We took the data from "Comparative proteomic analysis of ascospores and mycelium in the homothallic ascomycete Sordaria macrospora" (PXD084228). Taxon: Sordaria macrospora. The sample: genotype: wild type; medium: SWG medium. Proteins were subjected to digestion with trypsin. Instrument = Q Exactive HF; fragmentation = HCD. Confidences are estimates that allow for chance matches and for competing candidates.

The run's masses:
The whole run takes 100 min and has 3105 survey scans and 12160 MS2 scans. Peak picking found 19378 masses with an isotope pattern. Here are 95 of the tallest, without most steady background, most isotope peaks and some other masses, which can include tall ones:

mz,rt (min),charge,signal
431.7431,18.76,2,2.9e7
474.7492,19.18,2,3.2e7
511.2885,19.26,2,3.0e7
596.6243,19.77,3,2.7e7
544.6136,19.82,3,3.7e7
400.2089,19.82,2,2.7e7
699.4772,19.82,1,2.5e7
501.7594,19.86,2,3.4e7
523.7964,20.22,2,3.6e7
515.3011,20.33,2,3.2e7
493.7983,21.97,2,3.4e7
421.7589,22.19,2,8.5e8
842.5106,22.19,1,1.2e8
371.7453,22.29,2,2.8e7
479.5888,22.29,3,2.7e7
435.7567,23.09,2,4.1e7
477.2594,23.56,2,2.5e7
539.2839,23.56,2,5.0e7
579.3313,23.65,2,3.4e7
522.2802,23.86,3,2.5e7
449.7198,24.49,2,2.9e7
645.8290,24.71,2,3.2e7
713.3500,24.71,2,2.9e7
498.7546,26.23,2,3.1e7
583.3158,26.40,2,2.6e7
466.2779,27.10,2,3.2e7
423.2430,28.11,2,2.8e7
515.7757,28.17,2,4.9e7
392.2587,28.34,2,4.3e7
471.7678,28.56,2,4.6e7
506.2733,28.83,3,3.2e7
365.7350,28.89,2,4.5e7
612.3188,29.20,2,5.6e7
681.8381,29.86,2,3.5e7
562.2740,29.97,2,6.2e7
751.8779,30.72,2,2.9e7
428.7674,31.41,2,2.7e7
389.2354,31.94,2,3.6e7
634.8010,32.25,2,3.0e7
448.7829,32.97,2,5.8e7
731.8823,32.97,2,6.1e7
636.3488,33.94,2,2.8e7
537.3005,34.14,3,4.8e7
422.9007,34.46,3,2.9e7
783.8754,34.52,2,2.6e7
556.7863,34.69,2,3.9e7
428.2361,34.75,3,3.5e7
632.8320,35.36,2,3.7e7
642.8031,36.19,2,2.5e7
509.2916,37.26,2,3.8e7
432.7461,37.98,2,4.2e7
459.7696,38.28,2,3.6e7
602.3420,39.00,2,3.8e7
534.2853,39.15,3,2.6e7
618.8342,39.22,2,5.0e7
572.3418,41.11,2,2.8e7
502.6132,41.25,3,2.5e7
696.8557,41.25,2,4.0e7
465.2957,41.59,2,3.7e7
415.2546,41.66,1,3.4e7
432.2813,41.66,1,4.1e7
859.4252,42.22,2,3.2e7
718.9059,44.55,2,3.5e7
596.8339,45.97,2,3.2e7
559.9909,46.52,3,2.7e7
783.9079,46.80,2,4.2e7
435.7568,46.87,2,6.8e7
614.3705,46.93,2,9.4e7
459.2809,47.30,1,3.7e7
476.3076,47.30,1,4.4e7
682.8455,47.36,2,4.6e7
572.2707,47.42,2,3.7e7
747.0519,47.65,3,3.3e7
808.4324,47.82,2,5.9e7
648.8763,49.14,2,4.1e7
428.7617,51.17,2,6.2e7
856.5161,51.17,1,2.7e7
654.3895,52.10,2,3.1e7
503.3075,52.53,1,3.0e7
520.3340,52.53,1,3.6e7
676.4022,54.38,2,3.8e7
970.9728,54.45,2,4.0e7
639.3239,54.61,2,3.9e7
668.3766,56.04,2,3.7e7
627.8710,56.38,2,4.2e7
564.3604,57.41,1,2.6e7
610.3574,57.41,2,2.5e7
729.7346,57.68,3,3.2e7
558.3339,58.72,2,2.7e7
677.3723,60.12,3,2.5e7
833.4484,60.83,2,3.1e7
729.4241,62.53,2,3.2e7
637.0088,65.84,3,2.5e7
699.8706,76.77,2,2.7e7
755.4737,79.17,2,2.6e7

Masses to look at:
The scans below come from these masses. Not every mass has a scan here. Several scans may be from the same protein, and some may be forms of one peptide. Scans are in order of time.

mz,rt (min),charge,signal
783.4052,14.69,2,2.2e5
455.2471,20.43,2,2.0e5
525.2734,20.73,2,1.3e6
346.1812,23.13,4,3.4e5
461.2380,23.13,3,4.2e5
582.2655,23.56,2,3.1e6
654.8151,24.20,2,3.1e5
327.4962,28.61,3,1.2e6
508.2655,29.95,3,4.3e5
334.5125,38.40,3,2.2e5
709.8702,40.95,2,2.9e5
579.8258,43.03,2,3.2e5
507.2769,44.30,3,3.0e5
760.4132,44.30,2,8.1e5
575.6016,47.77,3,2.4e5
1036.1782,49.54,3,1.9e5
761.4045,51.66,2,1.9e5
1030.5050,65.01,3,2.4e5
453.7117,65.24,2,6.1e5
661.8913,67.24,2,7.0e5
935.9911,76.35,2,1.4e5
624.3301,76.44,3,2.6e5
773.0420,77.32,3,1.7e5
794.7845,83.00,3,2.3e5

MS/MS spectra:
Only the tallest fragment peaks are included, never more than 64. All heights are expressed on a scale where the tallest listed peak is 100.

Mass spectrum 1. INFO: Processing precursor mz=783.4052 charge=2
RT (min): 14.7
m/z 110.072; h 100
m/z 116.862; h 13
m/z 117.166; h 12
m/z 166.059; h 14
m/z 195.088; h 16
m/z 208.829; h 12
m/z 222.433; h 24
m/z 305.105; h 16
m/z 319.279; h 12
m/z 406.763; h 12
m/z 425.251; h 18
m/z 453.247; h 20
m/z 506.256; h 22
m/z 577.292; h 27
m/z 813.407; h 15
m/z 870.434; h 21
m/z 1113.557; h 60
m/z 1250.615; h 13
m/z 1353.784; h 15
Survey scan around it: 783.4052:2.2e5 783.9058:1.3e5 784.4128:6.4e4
Leading candidate: TTLHGSVGHVAGASSGK [0.90]
Source protein: Phytanoyl-CoA dioxygenase family protein (SMACR_03481, A0A8S8ZXQ5)
Peak assignments:
- 506.256: y6
- 577.292: y7 +A
- 813.407: y9 +HV
- 870.434: y10 +G
- 1113.557: y13 +GSV
- 1250.615: y14 +H
- 453.247: b4
- 425.251: a4
- 195.088: internal HG
- 110.072: H immonium

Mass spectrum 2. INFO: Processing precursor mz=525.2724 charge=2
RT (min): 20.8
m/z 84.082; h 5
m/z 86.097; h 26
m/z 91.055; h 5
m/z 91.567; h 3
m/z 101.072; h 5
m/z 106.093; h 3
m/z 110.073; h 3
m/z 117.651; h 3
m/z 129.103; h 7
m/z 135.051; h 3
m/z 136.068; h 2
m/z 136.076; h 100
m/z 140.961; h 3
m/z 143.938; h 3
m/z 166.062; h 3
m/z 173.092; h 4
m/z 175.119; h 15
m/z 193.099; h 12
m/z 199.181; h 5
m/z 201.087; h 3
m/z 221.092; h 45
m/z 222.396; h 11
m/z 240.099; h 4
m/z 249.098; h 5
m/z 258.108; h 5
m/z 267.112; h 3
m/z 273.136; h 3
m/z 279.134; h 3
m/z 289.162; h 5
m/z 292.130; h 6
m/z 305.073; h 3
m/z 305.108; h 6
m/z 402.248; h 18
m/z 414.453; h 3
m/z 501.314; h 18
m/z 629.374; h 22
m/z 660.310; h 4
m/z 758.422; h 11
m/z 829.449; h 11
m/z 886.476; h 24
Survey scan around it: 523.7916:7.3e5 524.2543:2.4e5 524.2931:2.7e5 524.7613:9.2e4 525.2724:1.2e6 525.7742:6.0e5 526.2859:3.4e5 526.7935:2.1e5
Leading candidate: YGAEQVLNR [0.99]
Source protein: Arp2/3 complex 34 kDa subunit (SMACR_00432, A0A8S8ZUI1)
Peak assignments:
- 175.119: y1 +R
- 289.162: y2 +N
- 402.248: y3 +L
- 501.314: y4 +V
- 629.374: y5 +Q
- 758.422: y6 +E
- 829.449: y7 +A
- 886.476: y8 +G
- 221.092: b2 +YG
- 292.130: b3 +A
- 193.099: a2
- 173.092: internal AE-CO
- 201.087: internal AE
- 240.099: internal EQ-H2O
- 258.108: internal EQ
- 86.097: L/I immonium
- 101.072: Q immonium
- 136.076: Y immonium

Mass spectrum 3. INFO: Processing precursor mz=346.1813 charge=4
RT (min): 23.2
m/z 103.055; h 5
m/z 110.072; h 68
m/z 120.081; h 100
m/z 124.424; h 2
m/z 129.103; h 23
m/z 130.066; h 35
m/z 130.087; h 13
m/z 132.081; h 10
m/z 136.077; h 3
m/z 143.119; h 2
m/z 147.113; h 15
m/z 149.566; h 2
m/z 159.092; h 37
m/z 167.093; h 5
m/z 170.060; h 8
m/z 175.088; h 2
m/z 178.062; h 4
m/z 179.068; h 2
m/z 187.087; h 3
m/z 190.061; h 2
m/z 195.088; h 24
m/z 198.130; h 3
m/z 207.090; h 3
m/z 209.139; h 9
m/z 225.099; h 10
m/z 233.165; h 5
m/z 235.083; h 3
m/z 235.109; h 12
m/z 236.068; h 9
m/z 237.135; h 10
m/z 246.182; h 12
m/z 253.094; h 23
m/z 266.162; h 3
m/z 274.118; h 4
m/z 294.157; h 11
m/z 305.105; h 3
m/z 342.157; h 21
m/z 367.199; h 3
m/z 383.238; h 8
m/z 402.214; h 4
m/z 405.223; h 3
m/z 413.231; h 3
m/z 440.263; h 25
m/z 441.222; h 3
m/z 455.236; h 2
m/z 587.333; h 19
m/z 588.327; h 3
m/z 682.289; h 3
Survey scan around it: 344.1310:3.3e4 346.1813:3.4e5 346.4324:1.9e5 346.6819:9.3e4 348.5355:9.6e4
Leading candidate: DHKDWLFGHVK [0.99]
Source protein: Lccl domain-containing protein (SMACR_05177, A0A8S8ZSJ7)
Peak assignments:
- 147.113: y1 +K
- 246.182: y2 +V
- 383.238: y3 +H
- 440.263: y4 +G
- 587.333: y5 +F
- 253.094: b2 +DH
- 129.103: y1-H2O
- 130.087: y1-NH3
- 235.083: b2-H2O
- 225.099: a2
- 167.093: internal GH-CO
- 195.088: internal GH
- 209.139: internal HV-CO
- 237.135: internal HV
- 266.162: internal HK
- 294.157: internal GHV
- 342.157: internal FGH
- 110.072: H immonium
- 120.081: F immonium
- 159.092: W immonium

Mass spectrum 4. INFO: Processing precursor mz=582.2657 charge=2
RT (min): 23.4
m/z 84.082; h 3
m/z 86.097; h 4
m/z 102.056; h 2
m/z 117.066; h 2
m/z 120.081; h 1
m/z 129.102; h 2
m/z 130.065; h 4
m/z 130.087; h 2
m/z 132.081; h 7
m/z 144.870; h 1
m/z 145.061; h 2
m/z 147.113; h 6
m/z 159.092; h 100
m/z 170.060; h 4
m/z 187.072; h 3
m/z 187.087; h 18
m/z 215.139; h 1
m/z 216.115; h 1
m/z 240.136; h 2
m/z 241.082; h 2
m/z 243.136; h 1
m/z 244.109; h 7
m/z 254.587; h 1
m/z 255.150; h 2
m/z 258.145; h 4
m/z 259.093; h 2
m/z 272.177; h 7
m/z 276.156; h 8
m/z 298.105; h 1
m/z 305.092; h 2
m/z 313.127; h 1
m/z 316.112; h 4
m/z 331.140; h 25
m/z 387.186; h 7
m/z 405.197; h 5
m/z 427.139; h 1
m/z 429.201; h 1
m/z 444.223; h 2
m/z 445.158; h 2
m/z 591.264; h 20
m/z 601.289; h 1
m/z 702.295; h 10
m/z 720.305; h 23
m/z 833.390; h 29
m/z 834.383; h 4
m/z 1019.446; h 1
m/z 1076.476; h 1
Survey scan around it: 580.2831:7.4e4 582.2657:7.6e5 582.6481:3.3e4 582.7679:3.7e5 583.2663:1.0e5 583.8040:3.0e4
Leading candidate: SGWLEGEEEK [0.99]
Source protein: Lccl domain-containing protein (SMACR_05177, A0A8S8ZSJ7)
Peak assignments:
- 147.113: y1 +K
- 276.156: y2 +E
- 405.197: y3 +E
- 591.264: y5 +GE
- 720.305: y6 +E
- 833.390: y7 +L
- 1076.476: y9 +GW
- 145.061: b2 +SG
- 331.140: b3 +W
- 444.223: b4 +L
- 129.102: y1-H2O
- 130.087: y1-NH3
- 258.145: y2-H2O
- 387.186: y3-H2O
- 702.295: y6-H2O
- 313.127: b3-H2O
- 117.066: a2
- 187.072: internal EG
- 215.139: internal LE-CO
- 216.115: internal GW-CO
- 241.082: internal EE-H2O
- 243.136: internal LE
- 244.109: internal GW
- 259.093: internal EE
- 298.105: internal EGE-H2O
- 316.112: internal EGE
- 429.201: internal LEGE
- 445.158: internal EGEE
- 84.082: K-NH3 immonium
- 86.097: L/I immonium
- 102.056: E immonium
- 159.092: W immonium

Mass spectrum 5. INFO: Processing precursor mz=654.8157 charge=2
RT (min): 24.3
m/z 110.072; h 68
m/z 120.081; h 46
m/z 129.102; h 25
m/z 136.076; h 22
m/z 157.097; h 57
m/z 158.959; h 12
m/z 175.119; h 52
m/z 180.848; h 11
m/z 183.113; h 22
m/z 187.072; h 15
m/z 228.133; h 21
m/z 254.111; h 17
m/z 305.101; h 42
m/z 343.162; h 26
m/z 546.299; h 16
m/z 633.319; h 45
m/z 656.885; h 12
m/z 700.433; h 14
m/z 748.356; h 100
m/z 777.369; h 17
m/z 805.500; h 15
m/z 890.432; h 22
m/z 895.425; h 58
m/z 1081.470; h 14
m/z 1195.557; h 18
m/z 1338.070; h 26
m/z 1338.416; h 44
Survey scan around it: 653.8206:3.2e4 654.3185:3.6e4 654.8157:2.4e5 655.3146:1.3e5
Leading candidate: VGADAFDSGSVGAR [0.99]
Source protein: RNA polymerase II subunit A C-terminal domain phosphatase SSU72 (SMACR_02845, A0A8S8ZUZ0)
Peak assignments:
- 175.119: y1 +R
- 546.299: y6
- 748.356: y8 +DS
- 895.425: y9 +F
- 157.097: b2 +VG
- 228.133: b3 +A
- 343.162: b4 +D
- 129.102: a2
- 187.072: internal AD
- 120.081: F immonium

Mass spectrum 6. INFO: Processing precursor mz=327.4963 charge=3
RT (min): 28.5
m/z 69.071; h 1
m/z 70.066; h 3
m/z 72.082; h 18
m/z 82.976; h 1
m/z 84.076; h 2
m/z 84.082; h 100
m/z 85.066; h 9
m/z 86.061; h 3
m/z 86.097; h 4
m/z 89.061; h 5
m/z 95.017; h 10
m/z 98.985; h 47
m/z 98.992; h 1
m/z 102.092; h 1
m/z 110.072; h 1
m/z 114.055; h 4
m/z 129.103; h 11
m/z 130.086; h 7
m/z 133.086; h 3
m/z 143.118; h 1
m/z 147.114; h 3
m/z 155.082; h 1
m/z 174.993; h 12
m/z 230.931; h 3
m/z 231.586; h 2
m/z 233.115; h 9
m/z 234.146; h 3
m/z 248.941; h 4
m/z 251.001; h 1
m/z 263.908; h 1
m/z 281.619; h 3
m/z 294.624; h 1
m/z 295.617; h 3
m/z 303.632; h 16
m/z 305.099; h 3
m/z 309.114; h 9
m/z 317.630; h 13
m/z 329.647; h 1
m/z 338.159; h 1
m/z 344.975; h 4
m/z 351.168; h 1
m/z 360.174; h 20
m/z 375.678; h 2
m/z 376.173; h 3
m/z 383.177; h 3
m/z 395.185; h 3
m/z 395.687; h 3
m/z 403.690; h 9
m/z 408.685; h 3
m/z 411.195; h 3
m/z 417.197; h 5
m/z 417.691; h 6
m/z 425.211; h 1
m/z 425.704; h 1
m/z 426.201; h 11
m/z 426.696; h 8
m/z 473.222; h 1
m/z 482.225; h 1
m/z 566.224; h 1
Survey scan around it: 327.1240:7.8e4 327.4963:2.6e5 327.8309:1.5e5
Leading candidate: no confident match

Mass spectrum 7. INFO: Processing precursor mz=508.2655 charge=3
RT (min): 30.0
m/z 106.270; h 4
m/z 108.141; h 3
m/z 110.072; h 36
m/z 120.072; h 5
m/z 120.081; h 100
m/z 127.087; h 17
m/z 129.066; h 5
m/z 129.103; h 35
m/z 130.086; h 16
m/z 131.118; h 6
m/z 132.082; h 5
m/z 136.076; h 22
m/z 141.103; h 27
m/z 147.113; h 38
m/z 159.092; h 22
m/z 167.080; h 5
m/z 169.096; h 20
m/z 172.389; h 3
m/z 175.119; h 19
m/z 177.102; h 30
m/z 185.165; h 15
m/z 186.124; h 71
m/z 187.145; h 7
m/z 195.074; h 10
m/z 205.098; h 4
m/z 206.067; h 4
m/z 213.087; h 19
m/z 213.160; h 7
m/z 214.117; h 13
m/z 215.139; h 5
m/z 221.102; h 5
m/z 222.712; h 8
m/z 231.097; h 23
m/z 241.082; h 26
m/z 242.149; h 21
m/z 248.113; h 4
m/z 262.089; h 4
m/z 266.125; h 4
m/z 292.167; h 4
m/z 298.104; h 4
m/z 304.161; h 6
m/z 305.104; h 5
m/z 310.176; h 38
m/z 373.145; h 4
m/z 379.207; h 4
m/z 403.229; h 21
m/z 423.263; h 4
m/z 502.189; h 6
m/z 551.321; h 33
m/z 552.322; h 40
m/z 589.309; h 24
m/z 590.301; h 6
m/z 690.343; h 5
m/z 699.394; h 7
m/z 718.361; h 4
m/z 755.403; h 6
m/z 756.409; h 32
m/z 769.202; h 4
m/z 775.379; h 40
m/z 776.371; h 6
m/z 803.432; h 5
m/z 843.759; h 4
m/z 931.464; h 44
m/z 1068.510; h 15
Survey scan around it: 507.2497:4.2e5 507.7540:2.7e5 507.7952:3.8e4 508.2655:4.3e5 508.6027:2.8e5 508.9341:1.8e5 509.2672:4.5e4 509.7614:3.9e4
Leading candidate: NVLQHGVGEWVER [0.99]
Source protein: Phytanoyl-CoA dioxygenase family protein (SMACR_03481, A0A8S8ZXQ5)
Peak assignments:
- 175.119: y1 +R
- 304.161: y2 +E
- 403.229: y3 +V
- 589.309: y4 +W
- 718.361: y5 +E
- 775.379: y6 +G
- 931.464: y8 +GV
- 1068.510: y9 +H
- 214.117: b2 +NV
- 310.176: b3-NH3
- 186.124: a2
- 379.207: internal LQH
- 110.072: H immonium
- 159.092: W immonium

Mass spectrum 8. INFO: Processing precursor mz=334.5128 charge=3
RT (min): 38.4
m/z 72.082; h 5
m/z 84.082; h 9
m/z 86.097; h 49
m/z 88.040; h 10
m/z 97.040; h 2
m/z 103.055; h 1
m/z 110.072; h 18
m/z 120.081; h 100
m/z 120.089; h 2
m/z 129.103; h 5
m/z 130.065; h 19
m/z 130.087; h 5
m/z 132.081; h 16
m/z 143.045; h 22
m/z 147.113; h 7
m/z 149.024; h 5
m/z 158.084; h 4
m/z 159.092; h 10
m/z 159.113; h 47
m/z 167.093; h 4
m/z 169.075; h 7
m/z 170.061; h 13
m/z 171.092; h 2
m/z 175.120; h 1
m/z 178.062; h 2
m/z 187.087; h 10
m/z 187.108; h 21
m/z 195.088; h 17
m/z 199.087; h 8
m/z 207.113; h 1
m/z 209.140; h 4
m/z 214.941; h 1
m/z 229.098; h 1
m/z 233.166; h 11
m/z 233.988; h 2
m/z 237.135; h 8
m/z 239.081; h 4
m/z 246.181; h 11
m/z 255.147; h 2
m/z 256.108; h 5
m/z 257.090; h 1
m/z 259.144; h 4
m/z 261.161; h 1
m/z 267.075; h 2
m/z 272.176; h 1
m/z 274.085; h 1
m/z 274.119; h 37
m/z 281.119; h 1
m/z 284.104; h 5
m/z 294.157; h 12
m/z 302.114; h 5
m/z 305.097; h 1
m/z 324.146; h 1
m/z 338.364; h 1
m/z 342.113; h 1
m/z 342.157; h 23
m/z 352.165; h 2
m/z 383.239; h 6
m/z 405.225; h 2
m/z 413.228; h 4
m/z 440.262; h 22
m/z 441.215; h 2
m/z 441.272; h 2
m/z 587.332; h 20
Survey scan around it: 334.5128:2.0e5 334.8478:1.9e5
Against scan 3, the neutral mass is about 380.18 Da lighter. Shared peaks include that scan's y1, y2, y3, y4 and y5.
Leading candidate: DWLFGHVK [0.98]
Source protein: Lccl domain-containing protein (SMACR_05177, A0A8S8ZSJ7)
Peak assignments:
- 147.113: y1 +K
- 246.181: y2 +V
- 383.239: y3 +H
- 440.262: y4 +G
- 587.332: y5 +F
- 302.114: b2 +DW
- 129.103: y1-H2O
- 130.087: y1-NH3
- 284.104: b2-H2O
- 88.040: a1
- 274.119: a2
- 167.093: internal GH-CO
- 195.088: internal GH
- 209.140: internal HV-CO
- 233.166: internal LF-CO
- 237.135: internal HV
- 261.161: internal LF
- 294.157: internal GHV
- 342.157: internal FGH
- 72.082: V immonium
- 84.082: K-NH3 immonium
- 86.097: L/I immonium
- 110.072: H immonium
- 120.081: F immonium
- 159.092: W immonium

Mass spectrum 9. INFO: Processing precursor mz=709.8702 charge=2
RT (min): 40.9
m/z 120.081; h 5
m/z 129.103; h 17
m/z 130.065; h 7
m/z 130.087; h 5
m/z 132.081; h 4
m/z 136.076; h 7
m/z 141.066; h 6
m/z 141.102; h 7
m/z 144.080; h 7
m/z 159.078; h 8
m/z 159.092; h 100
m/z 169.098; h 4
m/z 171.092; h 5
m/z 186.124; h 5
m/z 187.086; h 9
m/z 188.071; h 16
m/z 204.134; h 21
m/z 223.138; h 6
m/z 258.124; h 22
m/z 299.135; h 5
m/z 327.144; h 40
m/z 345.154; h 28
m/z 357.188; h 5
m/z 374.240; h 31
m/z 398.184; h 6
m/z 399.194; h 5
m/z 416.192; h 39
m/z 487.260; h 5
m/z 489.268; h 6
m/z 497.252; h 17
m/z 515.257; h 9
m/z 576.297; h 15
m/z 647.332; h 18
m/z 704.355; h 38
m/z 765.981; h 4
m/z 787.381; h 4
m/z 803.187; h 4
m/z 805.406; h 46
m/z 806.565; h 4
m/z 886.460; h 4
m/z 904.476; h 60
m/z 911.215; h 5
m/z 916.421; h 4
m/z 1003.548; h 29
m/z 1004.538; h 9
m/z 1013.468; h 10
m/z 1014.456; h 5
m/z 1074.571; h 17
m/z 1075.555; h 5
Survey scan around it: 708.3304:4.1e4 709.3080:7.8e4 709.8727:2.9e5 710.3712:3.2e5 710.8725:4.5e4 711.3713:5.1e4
Leading candidate: GTWAVVTGASDGLGK [0.99]
Source protein: Very-long-chain 3-oxoacyl-CoA reductase (SMACR_01146, A0A8S8ZU05)
Peak assignments:
- 204.134: y2 +GK
- 374.240: y4 +GL
- 489.268: y5 +D
- 576.297: y6 +S
- 647.332: y7 +A
- 704.355: y8 +G
- 805.406: y9 +T
- 904.476: y10 +V
- 1003.548: y11 +V
- 1074.571: y12 +A
- 159.078: b2 +GT
- 345.154: b3 +W
- 416.192: b4 +A
- 515.257: b5 +V
- 129.103: y1-H2O
- 130.087: y1-NH3
- 186.124: y2-H2O
- 787.381: y9-H2O
- 886.460: y10-H2O
- 141.066: b2-H2O
- 327.144: b3-H2O
- 398.184: b4-H2O
- 497.252: b5-H2O
- 258.124: internal WA
- 357.188: internal WAV
- 159.092: W immonium

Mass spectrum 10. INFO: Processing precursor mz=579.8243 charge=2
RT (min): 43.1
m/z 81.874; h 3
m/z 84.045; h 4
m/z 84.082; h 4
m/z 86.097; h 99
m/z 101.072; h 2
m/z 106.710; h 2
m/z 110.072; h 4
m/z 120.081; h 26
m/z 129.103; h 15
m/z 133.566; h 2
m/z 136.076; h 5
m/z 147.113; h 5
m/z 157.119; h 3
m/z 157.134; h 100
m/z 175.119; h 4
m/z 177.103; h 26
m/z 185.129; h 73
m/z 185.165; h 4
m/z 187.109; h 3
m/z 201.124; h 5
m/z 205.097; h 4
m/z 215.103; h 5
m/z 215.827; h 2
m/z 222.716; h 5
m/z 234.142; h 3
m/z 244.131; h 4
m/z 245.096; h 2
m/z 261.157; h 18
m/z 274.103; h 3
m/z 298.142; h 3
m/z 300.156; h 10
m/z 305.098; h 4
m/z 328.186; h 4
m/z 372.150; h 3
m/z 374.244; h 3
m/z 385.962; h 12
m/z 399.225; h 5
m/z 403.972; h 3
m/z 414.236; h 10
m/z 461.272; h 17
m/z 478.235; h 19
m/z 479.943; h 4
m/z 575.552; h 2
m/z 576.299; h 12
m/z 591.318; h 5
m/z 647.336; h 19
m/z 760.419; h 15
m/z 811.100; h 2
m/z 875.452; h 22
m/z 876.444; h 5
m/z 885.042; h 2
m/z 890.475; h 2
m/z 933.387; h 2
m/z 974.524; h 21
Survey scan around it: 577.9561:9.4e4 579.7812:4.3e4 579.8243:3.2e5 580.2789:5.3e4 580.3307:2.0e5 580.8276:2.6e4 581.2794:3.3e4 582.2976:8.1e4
Leading candidate: AIVDLADSLNK [0.99]
Source protein: RNA polymerase II subunit A C-terminal domain phosphatase SSU72 (SMACR_02845, A0A8S8ZUZ0)
Peak assignments:
- 147.113: y1 +K
- 261.157: y2 +N
- 374.244: y3 +L
- 461.272: y4 +S
- 576.299: y5 +D
- 647.336: y6 +A
- 760.419: y7 +L
- 875.452: y8 +D
- 974.524: y9 +V
- 185.129: b2 +AI
- 399.225: b4 +VD
- 129.103: y1-H2O
- 244.131: y2-NH3
- 157.134: a2
- 187.109: internal VD-CO
- 201.124: internal SL
- 215.103: internal VD
- 274.103: internal ADS
- 300.156: internal DLA
- 328.186: internal IVD
- 84.082: K-NH3 immonium
- 86.097: L/I immonium

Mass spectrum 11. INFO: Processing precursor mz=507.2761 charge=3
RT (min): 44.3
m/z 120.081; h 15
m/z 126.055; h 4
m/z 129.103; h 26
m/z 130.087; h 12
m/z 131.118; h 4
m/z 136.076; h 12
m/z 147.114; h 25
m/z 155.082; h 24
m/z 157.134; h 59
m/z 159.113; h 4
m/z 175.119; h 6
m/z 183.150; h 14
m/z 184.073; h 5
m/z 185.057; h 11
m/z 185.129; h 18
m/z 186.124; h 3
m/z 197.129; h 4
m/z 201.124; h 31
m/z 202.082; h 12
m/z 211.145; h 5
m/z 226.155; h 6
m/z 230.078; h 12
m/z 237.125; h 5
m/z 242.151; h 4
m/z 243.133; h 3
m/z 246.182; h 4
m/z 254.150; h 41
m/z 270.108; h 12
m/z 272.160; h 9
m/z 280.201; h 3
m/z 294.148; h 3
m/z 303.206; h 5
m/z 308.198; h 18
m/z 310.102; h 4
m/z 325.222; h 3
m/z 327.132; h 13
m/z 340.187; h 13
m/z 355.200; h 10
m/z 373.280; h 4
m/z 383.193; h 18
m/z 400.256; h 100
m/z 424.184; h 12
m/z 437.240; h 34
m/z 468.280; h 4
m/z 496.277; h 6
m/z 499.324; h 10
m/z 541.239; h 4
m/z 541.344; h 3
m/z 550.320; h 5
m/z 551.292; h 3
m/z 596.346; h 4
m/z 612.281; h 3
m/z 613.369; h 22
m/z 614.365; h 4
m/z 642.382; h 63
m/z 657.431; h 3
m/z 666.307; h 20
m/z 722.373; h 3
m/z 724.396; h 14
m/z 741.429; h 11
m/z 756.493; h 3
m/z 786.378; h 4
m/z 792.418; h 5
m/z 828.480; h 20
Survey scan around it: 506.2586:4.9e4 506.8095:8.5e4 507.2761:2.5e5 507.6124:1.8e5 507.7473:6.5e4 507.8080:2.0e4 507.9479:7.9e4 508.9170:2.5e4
Leading candidate: NDPPLELQNVPGVK [0.99]
Source protein: Arp2/3 complex 34 kDa subunit (SMACR_00432, A0A8S8ZUI1)
Peak assignments:
- 147.114: y1 +K
- 246.182: y2 +V
- 303.206: y3 +G
- 400.256: y4 +P
- 499.324: y5 +V
- 613.369: y6 +N
- 741.429: y7 +Q
- 230.078: b2 +ND
- 327.132: b3 +P
- 424.184: b4 +P
- 666.307: b6 +LE
- 129.103: y1-H2O
- 130.087: y1-NH3
- 596.346: y6-NH3
- 724.396: y7-NH3
- 310.102: b3-NH3
- 202.082: a2
- 254.150: internal VPG
- 308.198: internal PPL
- 340.187: internal PLE
- 437.240: internal PPLE
Apparently also in the isolation window: AISVPGDLLK (2+), giving b2 185.129, b3 272.160, y3 373.280, b5 468.280, y6 642.382, y8 828.480

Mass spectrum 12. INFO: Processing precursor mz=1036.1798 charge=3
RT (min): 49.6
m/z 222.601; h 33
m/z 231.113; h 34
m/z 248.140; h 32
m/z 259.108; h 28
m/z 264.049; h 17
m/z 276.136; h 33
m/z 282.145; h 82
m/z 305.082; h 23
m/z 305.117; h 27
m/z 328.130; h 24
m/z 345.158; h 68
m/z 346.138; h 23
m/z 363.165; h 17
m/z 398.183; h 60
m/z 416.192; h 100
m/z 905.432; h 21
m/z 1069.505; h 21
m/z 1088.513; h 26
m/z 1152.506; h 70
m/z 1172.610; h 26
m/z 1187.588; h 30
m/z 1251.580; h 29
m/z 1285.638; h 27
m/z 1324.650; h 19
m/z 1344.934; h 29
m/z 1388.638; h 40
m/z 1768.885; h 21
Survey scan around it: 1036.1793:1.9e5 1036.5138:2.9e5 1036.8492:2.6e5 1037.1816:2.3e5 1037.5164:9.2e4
Leading candidate: QFSAPPSPPAEASAPAVIHVDIEQTGTGGM(+15.99)K [0.60]
Source protein: Lccl domain-containing protein (SMACR_05177, A0A8S8ZSJ7), if the peptide is right
Peak assignments:
- 398.183: y8++
- 1152.506: y11 +DIE
- 1251.580: y12 +V
- 1388.638: y13 +H
- 1768.885: y17
- 276.136: b2 +QF
- 363.165: b3 +S
- 1088.513: y11-CH4SO
- 1187.588: y24-H2O++
- 259.108: b2-NH3
- 345.158: b3-H2O
- 346.138: b3-NH3
- 416.192: b4-H2O
- 248.140: a2
- 282.145: internal PPS

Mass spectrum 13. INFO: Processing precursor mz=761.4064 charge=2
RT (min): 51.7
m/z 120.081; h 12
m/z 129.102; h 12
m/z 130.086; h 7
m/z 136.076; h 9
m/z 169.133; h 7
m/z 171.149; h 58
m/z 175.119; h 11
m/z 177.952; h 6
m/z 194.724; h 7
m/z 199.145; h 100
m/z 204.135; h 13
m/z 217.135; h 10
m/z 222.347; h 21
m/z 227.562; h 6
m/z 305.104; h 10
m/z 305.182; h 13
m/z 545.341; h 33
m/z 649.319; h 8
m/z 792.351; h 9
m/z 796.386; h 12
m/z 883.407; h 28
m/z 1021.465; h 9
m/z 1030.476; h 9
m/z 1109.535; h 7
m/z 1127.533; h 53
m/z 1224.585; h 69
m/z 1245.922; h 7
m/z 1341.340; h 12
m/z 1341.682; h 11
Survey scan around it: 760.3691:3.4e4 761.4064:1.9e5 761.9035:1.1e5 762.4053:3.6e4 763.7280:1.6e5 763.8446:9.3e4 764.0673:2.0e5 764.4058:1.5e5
Leading candidate: VVVPPFSFSEQTGK [0.99]
Source protein: Thioesterase domain-containing protein (SMACR_12880, A0A8S8ZDI2)
Peak assignments:
- 204.135: y2 +GK
- 305.182: y3 +T
- 649.319: y6 +SEQ
- 796.386: y7 +F
- 883.407: y8 +S
- 1030.476: y9 +F
- 1127.533: y10 +P
- 1224.585: y11 +P
- 199.145: b2 +VV
- 129.102: y1-H2O
- 130.086: y1-NH3
- 1109.535: y10-H2O
- 171.149: a2
- 120.081: F immonium

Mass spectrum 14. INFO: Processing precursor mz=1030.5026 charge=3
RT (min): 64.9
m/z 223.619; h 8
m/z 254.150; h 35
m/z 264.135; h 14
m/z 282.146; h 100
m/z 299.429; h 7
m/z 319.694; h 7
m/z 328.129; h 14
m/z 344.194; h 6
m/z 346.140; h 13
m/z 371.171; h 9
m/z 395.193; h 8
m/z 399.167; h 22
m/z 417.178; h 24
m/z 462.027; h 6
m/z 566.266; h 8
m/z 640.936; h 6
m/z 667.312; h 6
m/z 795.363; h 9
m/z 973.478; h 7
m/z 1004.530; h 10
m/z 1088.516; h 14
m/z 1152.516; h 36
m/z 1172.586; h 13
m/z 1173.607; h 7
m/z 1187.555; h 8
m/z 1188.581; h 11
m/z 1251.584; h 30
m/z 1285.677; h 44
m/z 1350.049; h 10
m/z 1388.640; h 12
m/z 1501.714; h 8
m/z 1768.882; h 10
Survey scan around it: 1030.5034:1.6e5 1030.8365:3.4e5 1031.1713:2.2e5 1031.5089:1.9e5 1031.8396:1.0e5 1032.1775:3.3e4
Leading candidate: (-17.03)-QFSAPPSPPAEASAPAVIHVDIEQTGTGGM(+15.99)K [0.90]
Source protein: Lccl domain-containing protein (SMACR_05177, A0A8S8ZSJ7)
Peak assignments:
- 566.266: y6
- 667.312: y7 +T
- 1152.516: y11
- 1251.584: y12 +V
- 1388.640: y13 +H
- 1501.714: y14 +I
- 1768.882: y17 +PAV
- 346.140: b3 +(-17.03)-QFS
- 417.178: b4 +A
- 795.363: b8
- 344.194: y4-CH4SO
- 1088.516: y11-CH4SO
- 328.129: b3-H2O
- 399.167: b4-H2O
- 264.135: internal PPS-H2O
- 282.146: internal PPS
- 395.193: internal PPAE

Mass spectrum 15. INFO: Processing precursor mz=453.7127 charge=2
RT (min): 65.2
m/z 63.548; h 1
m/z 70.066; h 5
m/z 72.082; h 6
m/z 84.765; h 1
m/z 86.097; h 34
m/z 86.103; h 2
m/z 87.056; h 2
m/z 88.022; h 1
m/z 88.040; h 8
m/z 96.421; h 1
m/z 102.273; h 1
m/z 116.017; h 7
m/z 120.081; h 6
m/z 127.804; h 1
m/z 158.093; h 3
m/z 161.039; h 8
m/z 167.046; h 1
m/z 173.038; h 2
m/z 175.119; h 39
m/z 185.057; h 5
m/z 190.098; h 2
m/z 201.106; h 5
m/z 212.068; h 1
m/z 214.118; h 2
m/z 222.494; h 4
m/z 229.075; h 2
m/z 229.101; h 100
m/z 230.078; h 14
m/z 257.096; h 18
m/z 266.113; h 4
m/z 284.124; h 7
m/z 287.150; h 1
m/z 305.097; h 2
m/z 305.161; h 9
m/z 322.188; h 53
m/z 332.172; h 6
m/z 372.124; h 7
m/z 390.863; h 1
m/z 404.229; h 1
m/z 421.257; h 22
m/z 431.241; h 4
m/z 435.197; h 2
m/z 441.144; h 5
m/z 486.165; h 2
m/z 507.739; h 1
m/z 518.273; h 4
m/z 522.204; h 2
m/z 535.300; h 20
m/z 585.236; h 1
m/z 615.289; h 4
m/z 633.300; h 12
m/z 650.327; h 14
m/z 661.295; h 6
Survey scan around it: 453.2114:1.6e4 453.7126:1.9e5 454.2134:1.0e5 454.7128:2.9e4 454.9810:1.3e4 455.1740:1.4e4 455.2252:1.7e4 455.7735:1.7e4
Leading candidate: C(+39.99)LDNVFR [0.75]
Source protein: Lccl domain-containing protein (SMACR_05177, A0A8S8ZSJ7), if the peptide is right
Peak assignments:
- 175.119: y1 +R
- 322.188: y2 +F
- 421.257: y3 +V
- 535.300: y4 +N
- 650.327: y5 +D
- 257.096: b2 +C(+39.99)L
- 372.124: b3 +D
- 486.165: b4 +N
- 585.236: b5 +V
- 158.093: y1-NH3
- 305.161: y2-NH3
- 404.229: y3-NH3
- 518.273: y4-NH3
- 633.300: y5-NH3
- 116.017: a1
- 229.101: a2
- 214.118: internal NV
- 230.078: internal DN
- 72.082: V immonium
- 86.097: L/I immonium
- 87.056: N immonium
- 88.040: D immonium
- 120.081: F immonium

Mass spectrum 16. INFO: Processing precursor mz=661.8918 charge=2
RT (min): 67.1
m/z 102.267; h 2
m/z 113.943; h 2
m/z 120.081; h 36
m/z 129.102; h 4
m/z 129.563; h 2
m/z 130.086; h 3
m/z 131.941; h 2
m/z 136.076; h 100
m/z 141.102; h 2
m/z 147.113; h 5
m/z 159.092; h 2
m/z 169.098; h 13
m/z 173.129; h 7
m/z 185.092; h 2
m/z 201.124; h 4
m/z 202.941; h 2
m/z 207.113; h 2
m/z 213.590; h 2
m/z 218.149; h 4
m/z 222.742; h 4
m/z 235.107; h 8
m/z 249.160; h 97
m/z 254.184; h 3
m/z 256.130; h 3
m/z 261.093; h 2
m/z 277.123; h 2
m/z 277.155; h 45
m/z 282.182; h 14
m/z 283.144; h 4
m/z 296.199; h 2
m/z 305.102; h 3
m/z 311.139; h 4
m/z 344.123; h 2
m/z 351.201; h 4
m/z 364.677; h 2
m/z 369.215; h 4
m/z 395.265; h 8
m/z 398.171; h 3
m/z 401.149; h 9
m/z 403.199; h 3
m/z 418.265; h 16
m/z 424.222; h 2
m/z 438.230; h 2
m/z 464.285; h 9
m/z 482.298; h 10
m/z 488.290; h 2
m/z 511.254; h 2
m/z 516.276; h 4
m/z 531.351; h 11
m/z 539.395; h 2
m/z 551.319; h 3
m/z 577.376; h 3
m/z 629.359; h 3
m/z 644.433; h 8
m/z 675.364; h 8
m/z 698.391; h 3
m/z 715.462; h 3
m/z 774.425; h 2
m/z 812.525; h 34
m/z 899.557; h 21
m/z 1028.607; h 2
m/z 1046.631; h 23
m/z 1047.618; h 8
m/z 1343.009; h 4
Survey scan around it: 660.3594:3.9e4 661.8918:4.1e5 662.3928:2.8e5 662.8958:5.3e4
Leading candidate: LYFSPAILSIAK [0.99]
Source protein: Phytanoyl-CoA dioxygenase family protein (SMACR_03481, A0A8S8ZXQ5)
Peak assignments:
- 147.113: y1 +K
- 218.149: y2 +A
- 418.265: y4 +SI
- 531.351: y5 +L
- 644.433: y6 +I
- 715.462: y7 +A
- 812.525: y8 +P
- 899.557: y9 +S
- 1046.631: y10 +F
- 277.155: b2 +LY
- 424.222: b3 +F
- 511.254: b4 +S
- 129.102: y1-H2O
- 130.086: y1-NH3
- 201.124: y2-NH3
- 1028.607: y10-H2O
- 774.425: b7-H2O
- 249.160: a2
- 141.102: internal PA-CO
- 169.098: internal PA
- 185.092: internal SP
- 207.113: internal FS-CO
- 235.107: internal FS
- 256.130: internal SPA
- 282.182: internal PAI
- 283.144: internal YF-CO
- 311.139: internal YF
- 369.215: internal SPAI
- 395.265: internal PAIL
- 398.171: internal YFS
- 403.199: internal FSPA
- 482.298: internal PAILS
- 120.081: F immonium
- 136.076: Y immonium

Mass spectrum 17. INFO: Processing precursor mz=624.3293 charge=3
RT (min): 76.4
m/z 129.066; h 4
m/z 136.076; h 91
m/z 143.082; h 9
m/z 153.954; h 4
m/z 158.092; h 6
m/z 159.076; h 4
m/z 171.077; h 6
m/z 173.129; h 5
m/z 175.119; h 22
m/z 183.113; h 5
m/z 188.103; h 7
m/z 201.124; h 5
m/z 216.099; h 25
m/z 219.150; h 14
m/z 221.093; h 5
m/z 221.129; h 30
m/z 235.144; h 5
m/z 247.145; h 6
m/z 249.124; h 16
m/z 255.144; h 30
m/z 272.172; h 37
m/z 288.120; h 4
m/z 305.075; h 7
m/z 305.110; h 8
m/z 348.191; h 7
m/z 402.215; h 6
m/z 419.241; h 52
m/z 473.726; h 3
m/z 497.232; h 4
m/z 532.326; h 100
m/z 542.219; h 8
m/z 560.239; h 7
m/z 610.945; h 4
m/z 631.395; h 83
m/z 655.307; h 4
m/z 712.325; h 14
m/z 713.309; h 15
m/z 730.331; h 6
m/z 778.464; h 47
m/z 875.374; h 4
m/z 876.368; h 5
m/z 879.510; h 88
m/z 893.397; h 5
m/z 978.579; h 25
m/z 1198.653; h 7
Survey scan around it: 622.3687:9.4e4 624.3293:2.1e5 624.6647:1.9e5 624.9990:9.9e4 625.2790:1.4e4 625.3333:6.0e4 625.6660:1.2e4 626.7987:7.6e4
Leading candidate: NTGTGEIGYVTFVLFPR [0.99]
Source protein: Arp2/3 complex 34 kDa subunit (SMACR_00432, A0A8S8ZUI1)
Peak assignments:
- 175.119: y1 +R
- 272.172: y2 +P
- 419.241: y3 +F
- 532.326: y4 +L
- 631.395: y5 +V
- 778.464: y6 +F
- 879.510: y7 +T
- 978.579: y8 +V
- 1198.653: y10 +GY
- 216.099: b2 +NT
- 560.239: b6
- 730.331: b8 +IG
- 893.397: b9 +Y
- 158.092: y1-NH3
- 255.144: y2-NH3
- 402.215: y3-NH3
- 542.219: b6-H2O
- 655.307: b7-H2O
- 712.325: b8-H2O
- 713.309: b8-NH3
- 876.368: b9-NH3
- 188.103: a2
- 159.076: internal TG
- 173.129: internal VT-CO
- 183.113: internal VT-H2O
- 201.124: internal VT
- 219.150: internal FV-CO
- 221.093: internal GY
- 221.129: internal TF-CO
- 247.145: internal FV
- 249.124: internal TF
- 288.120: internal TGE
- 348.191: internal VTF
- 136.076: Y immonium

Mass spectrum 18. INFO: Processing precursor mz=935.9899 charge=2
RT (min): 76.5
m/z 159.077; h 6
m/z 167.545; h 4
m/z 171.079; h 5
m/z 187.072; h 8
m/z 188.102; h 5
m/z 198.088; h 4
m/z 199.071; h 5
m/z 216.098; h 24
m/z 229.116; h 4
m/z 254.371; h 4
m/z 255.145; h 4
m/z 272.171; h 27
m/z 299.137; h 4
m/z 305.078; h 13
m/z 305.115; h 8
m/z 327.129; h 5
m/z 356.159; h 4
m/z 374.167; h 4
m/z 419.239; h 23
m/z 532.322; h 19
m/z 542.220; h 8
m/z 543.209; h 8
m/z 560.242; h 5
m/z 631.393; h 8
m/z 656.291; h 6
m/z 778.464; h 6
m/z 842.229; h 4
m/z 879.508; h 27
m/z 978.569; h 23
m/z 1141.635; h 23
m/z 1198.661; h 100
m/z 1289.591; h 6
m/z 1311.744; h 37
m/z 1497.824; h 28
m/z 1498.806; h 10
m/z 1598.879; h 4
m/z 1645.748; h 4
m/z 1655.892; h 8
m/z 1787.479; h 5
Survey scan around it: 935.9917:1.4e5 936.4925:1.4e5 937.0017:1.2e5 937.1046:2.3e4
The same neutral mass as scan 17, in a different charge state and at about the same time. The peaks in common include that scan's y2, y3, y4, y5, y6, y7, y8 and y10.
Leading candidate: NTGTGEIGYVTFVLFPR [0.99]
Source protein: Arp2/3 complex 34 kDa subunit (SMACR_00432, A0A8S8ZUI1)
Peak assignments:
- 272.171: y2 +PR
- 419.239: y3 +F
- 532.322: y4 +L
- 631.393: y5 +V
- 778.464: y6 +F
- 879.508: y7 +T
- 978.569: y8 +V
- 1141.635: y9 +Y
- 1198.661: y10 +G
- 1311.744: y11 +I
- 1497.824: y13 +GE
- 1598.879: y14 +T
- 1655.892: y15 +G
- 216.098: b2 +NT
- 374.167: b4 +GT
- 560.242: b6 +GE
- 255.145: y2-NH3
- 198.088: b2-H2O
- 199.071: b2-NH3
- 356.159: b4-H2O
- 542.220: b6-H2O
- 543.209: b6-NH3
- 656.291: b7-NH3
- 188.102: a2
- 159.077: internal TG
- 187.072: internal GE

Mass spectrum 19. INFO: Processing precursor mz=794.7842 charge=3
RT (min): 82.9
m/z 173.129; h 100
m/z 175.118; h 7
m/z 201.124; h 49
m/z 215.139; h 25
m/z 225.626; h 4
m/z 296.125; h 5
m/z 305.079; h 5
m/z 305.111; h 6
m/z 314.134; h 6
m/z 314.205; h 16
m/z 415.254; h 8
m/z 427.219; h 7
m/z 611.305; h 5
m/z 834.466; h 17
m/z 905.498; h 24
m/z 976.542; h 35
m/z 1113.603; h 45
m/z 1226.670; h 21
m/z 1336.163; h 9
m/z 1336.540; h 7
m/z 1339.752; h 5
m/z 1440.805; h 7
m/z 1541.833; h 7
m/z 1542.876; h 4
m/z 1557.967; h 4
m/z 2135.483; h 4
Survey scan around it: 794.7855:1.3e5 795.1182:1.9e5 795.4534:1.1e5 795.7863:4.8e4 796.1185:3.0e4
Leading candidate: SILTPSELTTLLHAASSLTSLAR [0.99]
Source protein: Phytanoyl-CoA dioxygenase family protein (SMACR_03481, A0A8S8ZXQ5)
Peak assignments:
- 175.118: y1 +R
- 834.466: y8
- 905.498: y9 +A
- 976.542: y10 +A
- 1113.603: y11 +H
- 1226.670: y12 +L
- 1339.752: y13 +L
- 1440.805: y14 +T
- 201.124: b2 +SI
- 314.205: b3 +L
- 415.254: b4 +T
- 173.129: a2
- 215.139: internal LT
- 296.125: internal PSE-H2O
- 314.134: internal PSE
- 427.219: internal PSEL

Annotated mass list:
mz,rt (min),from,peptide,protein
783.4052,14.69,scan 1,TTLHGSVGHVAGASSGK,Phytanoyl-CoA dioxygenase family protein (A0A8S8ZXQ5)
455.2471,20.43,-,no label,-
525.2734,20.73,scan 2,YGAEQVLNR,Arp2/3 complex 34 kDa subunit (A0A8S8ZUI1)
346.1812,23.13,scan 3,DHKDWLFGHVK,Lccl domain-containing protein (A0A8S8ZSJ7)
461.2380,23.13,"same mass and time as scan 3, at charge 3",DHKDWLFGHVK,Lccl domain-containing protein (A0A8S8ZSJ7)
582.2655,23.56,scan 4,SGWLEGEEEK,Lccl domain-containing protein (A0A8S8ZSJ7)
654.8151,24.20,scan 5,VGADAFDSGSVGAR,RNA polymerase II subunit A C-terminal domain phosphatase SSU72 (A0A8S8ZUZ0)
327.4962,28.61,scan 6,no label,-
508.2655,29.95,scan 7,NVLQHGVGEWVER,Phytanoyl-CoA dioxygenase family protein (A0A8S8ZXQ5)
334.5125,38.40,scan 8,DWLFGHVK,Lccl domain-containing protein (A0A8S8ZSJ7)
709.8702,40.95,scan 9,GTWAVVTGASDGLGK,Very-long-chain 3-oxoacyl-CoA reductase (A0A8S8ZU05)
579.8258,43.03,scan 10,AIVDLADSLNK,RNA polymerase II subunit A C-terminal domain phosphatase SSU72 (A0A8S8ZUZ0)
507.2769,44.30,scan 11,NDPPLELQNVPGVK,Arp2/3 complex 34 kDa subunit (A0A8S8ZUI1)
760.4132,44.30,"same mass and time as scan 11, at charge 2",NDPPLELQNVPGVK,Arp2/3 complex 34 kDa subunit (A0A8S8ZUI1)
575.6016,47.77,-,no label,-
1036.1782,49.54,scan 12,QFSAPPSPPAEASAPAVIHVDIEQTGTGGM(+15.99)K (uncertain),"Lccl domain-containing protein (A0A8S8ZSJ7), if the peptide is right"
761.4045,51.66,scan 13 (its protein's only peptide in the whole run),VVVPPFSFSEQTGK,Thioesterase domain-containing protein (A0A8S8ZDI2) (rests on one peptide)
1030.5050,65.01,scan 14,(-17.03)-QFSAPPSPPAEASAPAVIHVDIEQTGTGGM(+15.99)K,Lccl domain-containing protein (A0A8S8ZSJ7)
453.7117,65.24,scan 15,C(+39.99)LDNVFR (uncertain),"Lccl domain-containing protein (A0A8S8ZSJ7), if the peptide is right"
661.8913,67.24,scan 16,LYFSPAILSIAK,Phytanoyl-CoA dioxygenase family protein (A0A8S8ZXQ5)
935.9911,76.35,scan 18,NTGTGEIGYVTFVLFPR,Arp2/3 complex 34 kDa subunit (A0A8S8ZUI1)
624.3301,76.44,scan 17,NTGTGEIGYVTFVLFPR,Arp2/3 complex 34 kDa subunit (A0A8S8ZUI1)
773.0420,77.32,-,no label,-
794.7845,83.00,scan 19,SILTPSELTTLLHAASSLTSLAR,Phytanoyl-CoA dioxygenase family protein (A0A8S8ZXQ5)

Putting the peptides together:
- Scans 1, 7, 16 and 19: 4 peptides of Phytanoyl-CoA dioxygenase family protein (SMACR_03481, A0A8S8ZXQ5). These scans cover residues 27-49, 80-91, 221-237 and 241-253 of its 293 residues.
- Scans 2, 11, 17 and 18: 3 peptides of Arp2/3 complex 34 kDa subunit (SMACR_00432, A0A8S8ZUI1). These scans cover residues 66-74 and 218-248 of its 319 residues.
- Scans 3, 4, 8 and 14: 4 peptides of Lccl domain-containing protein (SMACR_05177, A0A8S8ZSJ7). These scans cover residues 54-84, 98-108 and 126-135 of its 195 residues. Scans 12 and 15 may belong here too.
- Scans 5 and 10: 2 peptides of RNA polymerase II subunit A C-terminal domain phosphatase SSU72 (SMACR_02845, A0A8S8ZUZ0). These scans cover residues 204-214 and 223-236 of its 266 residues.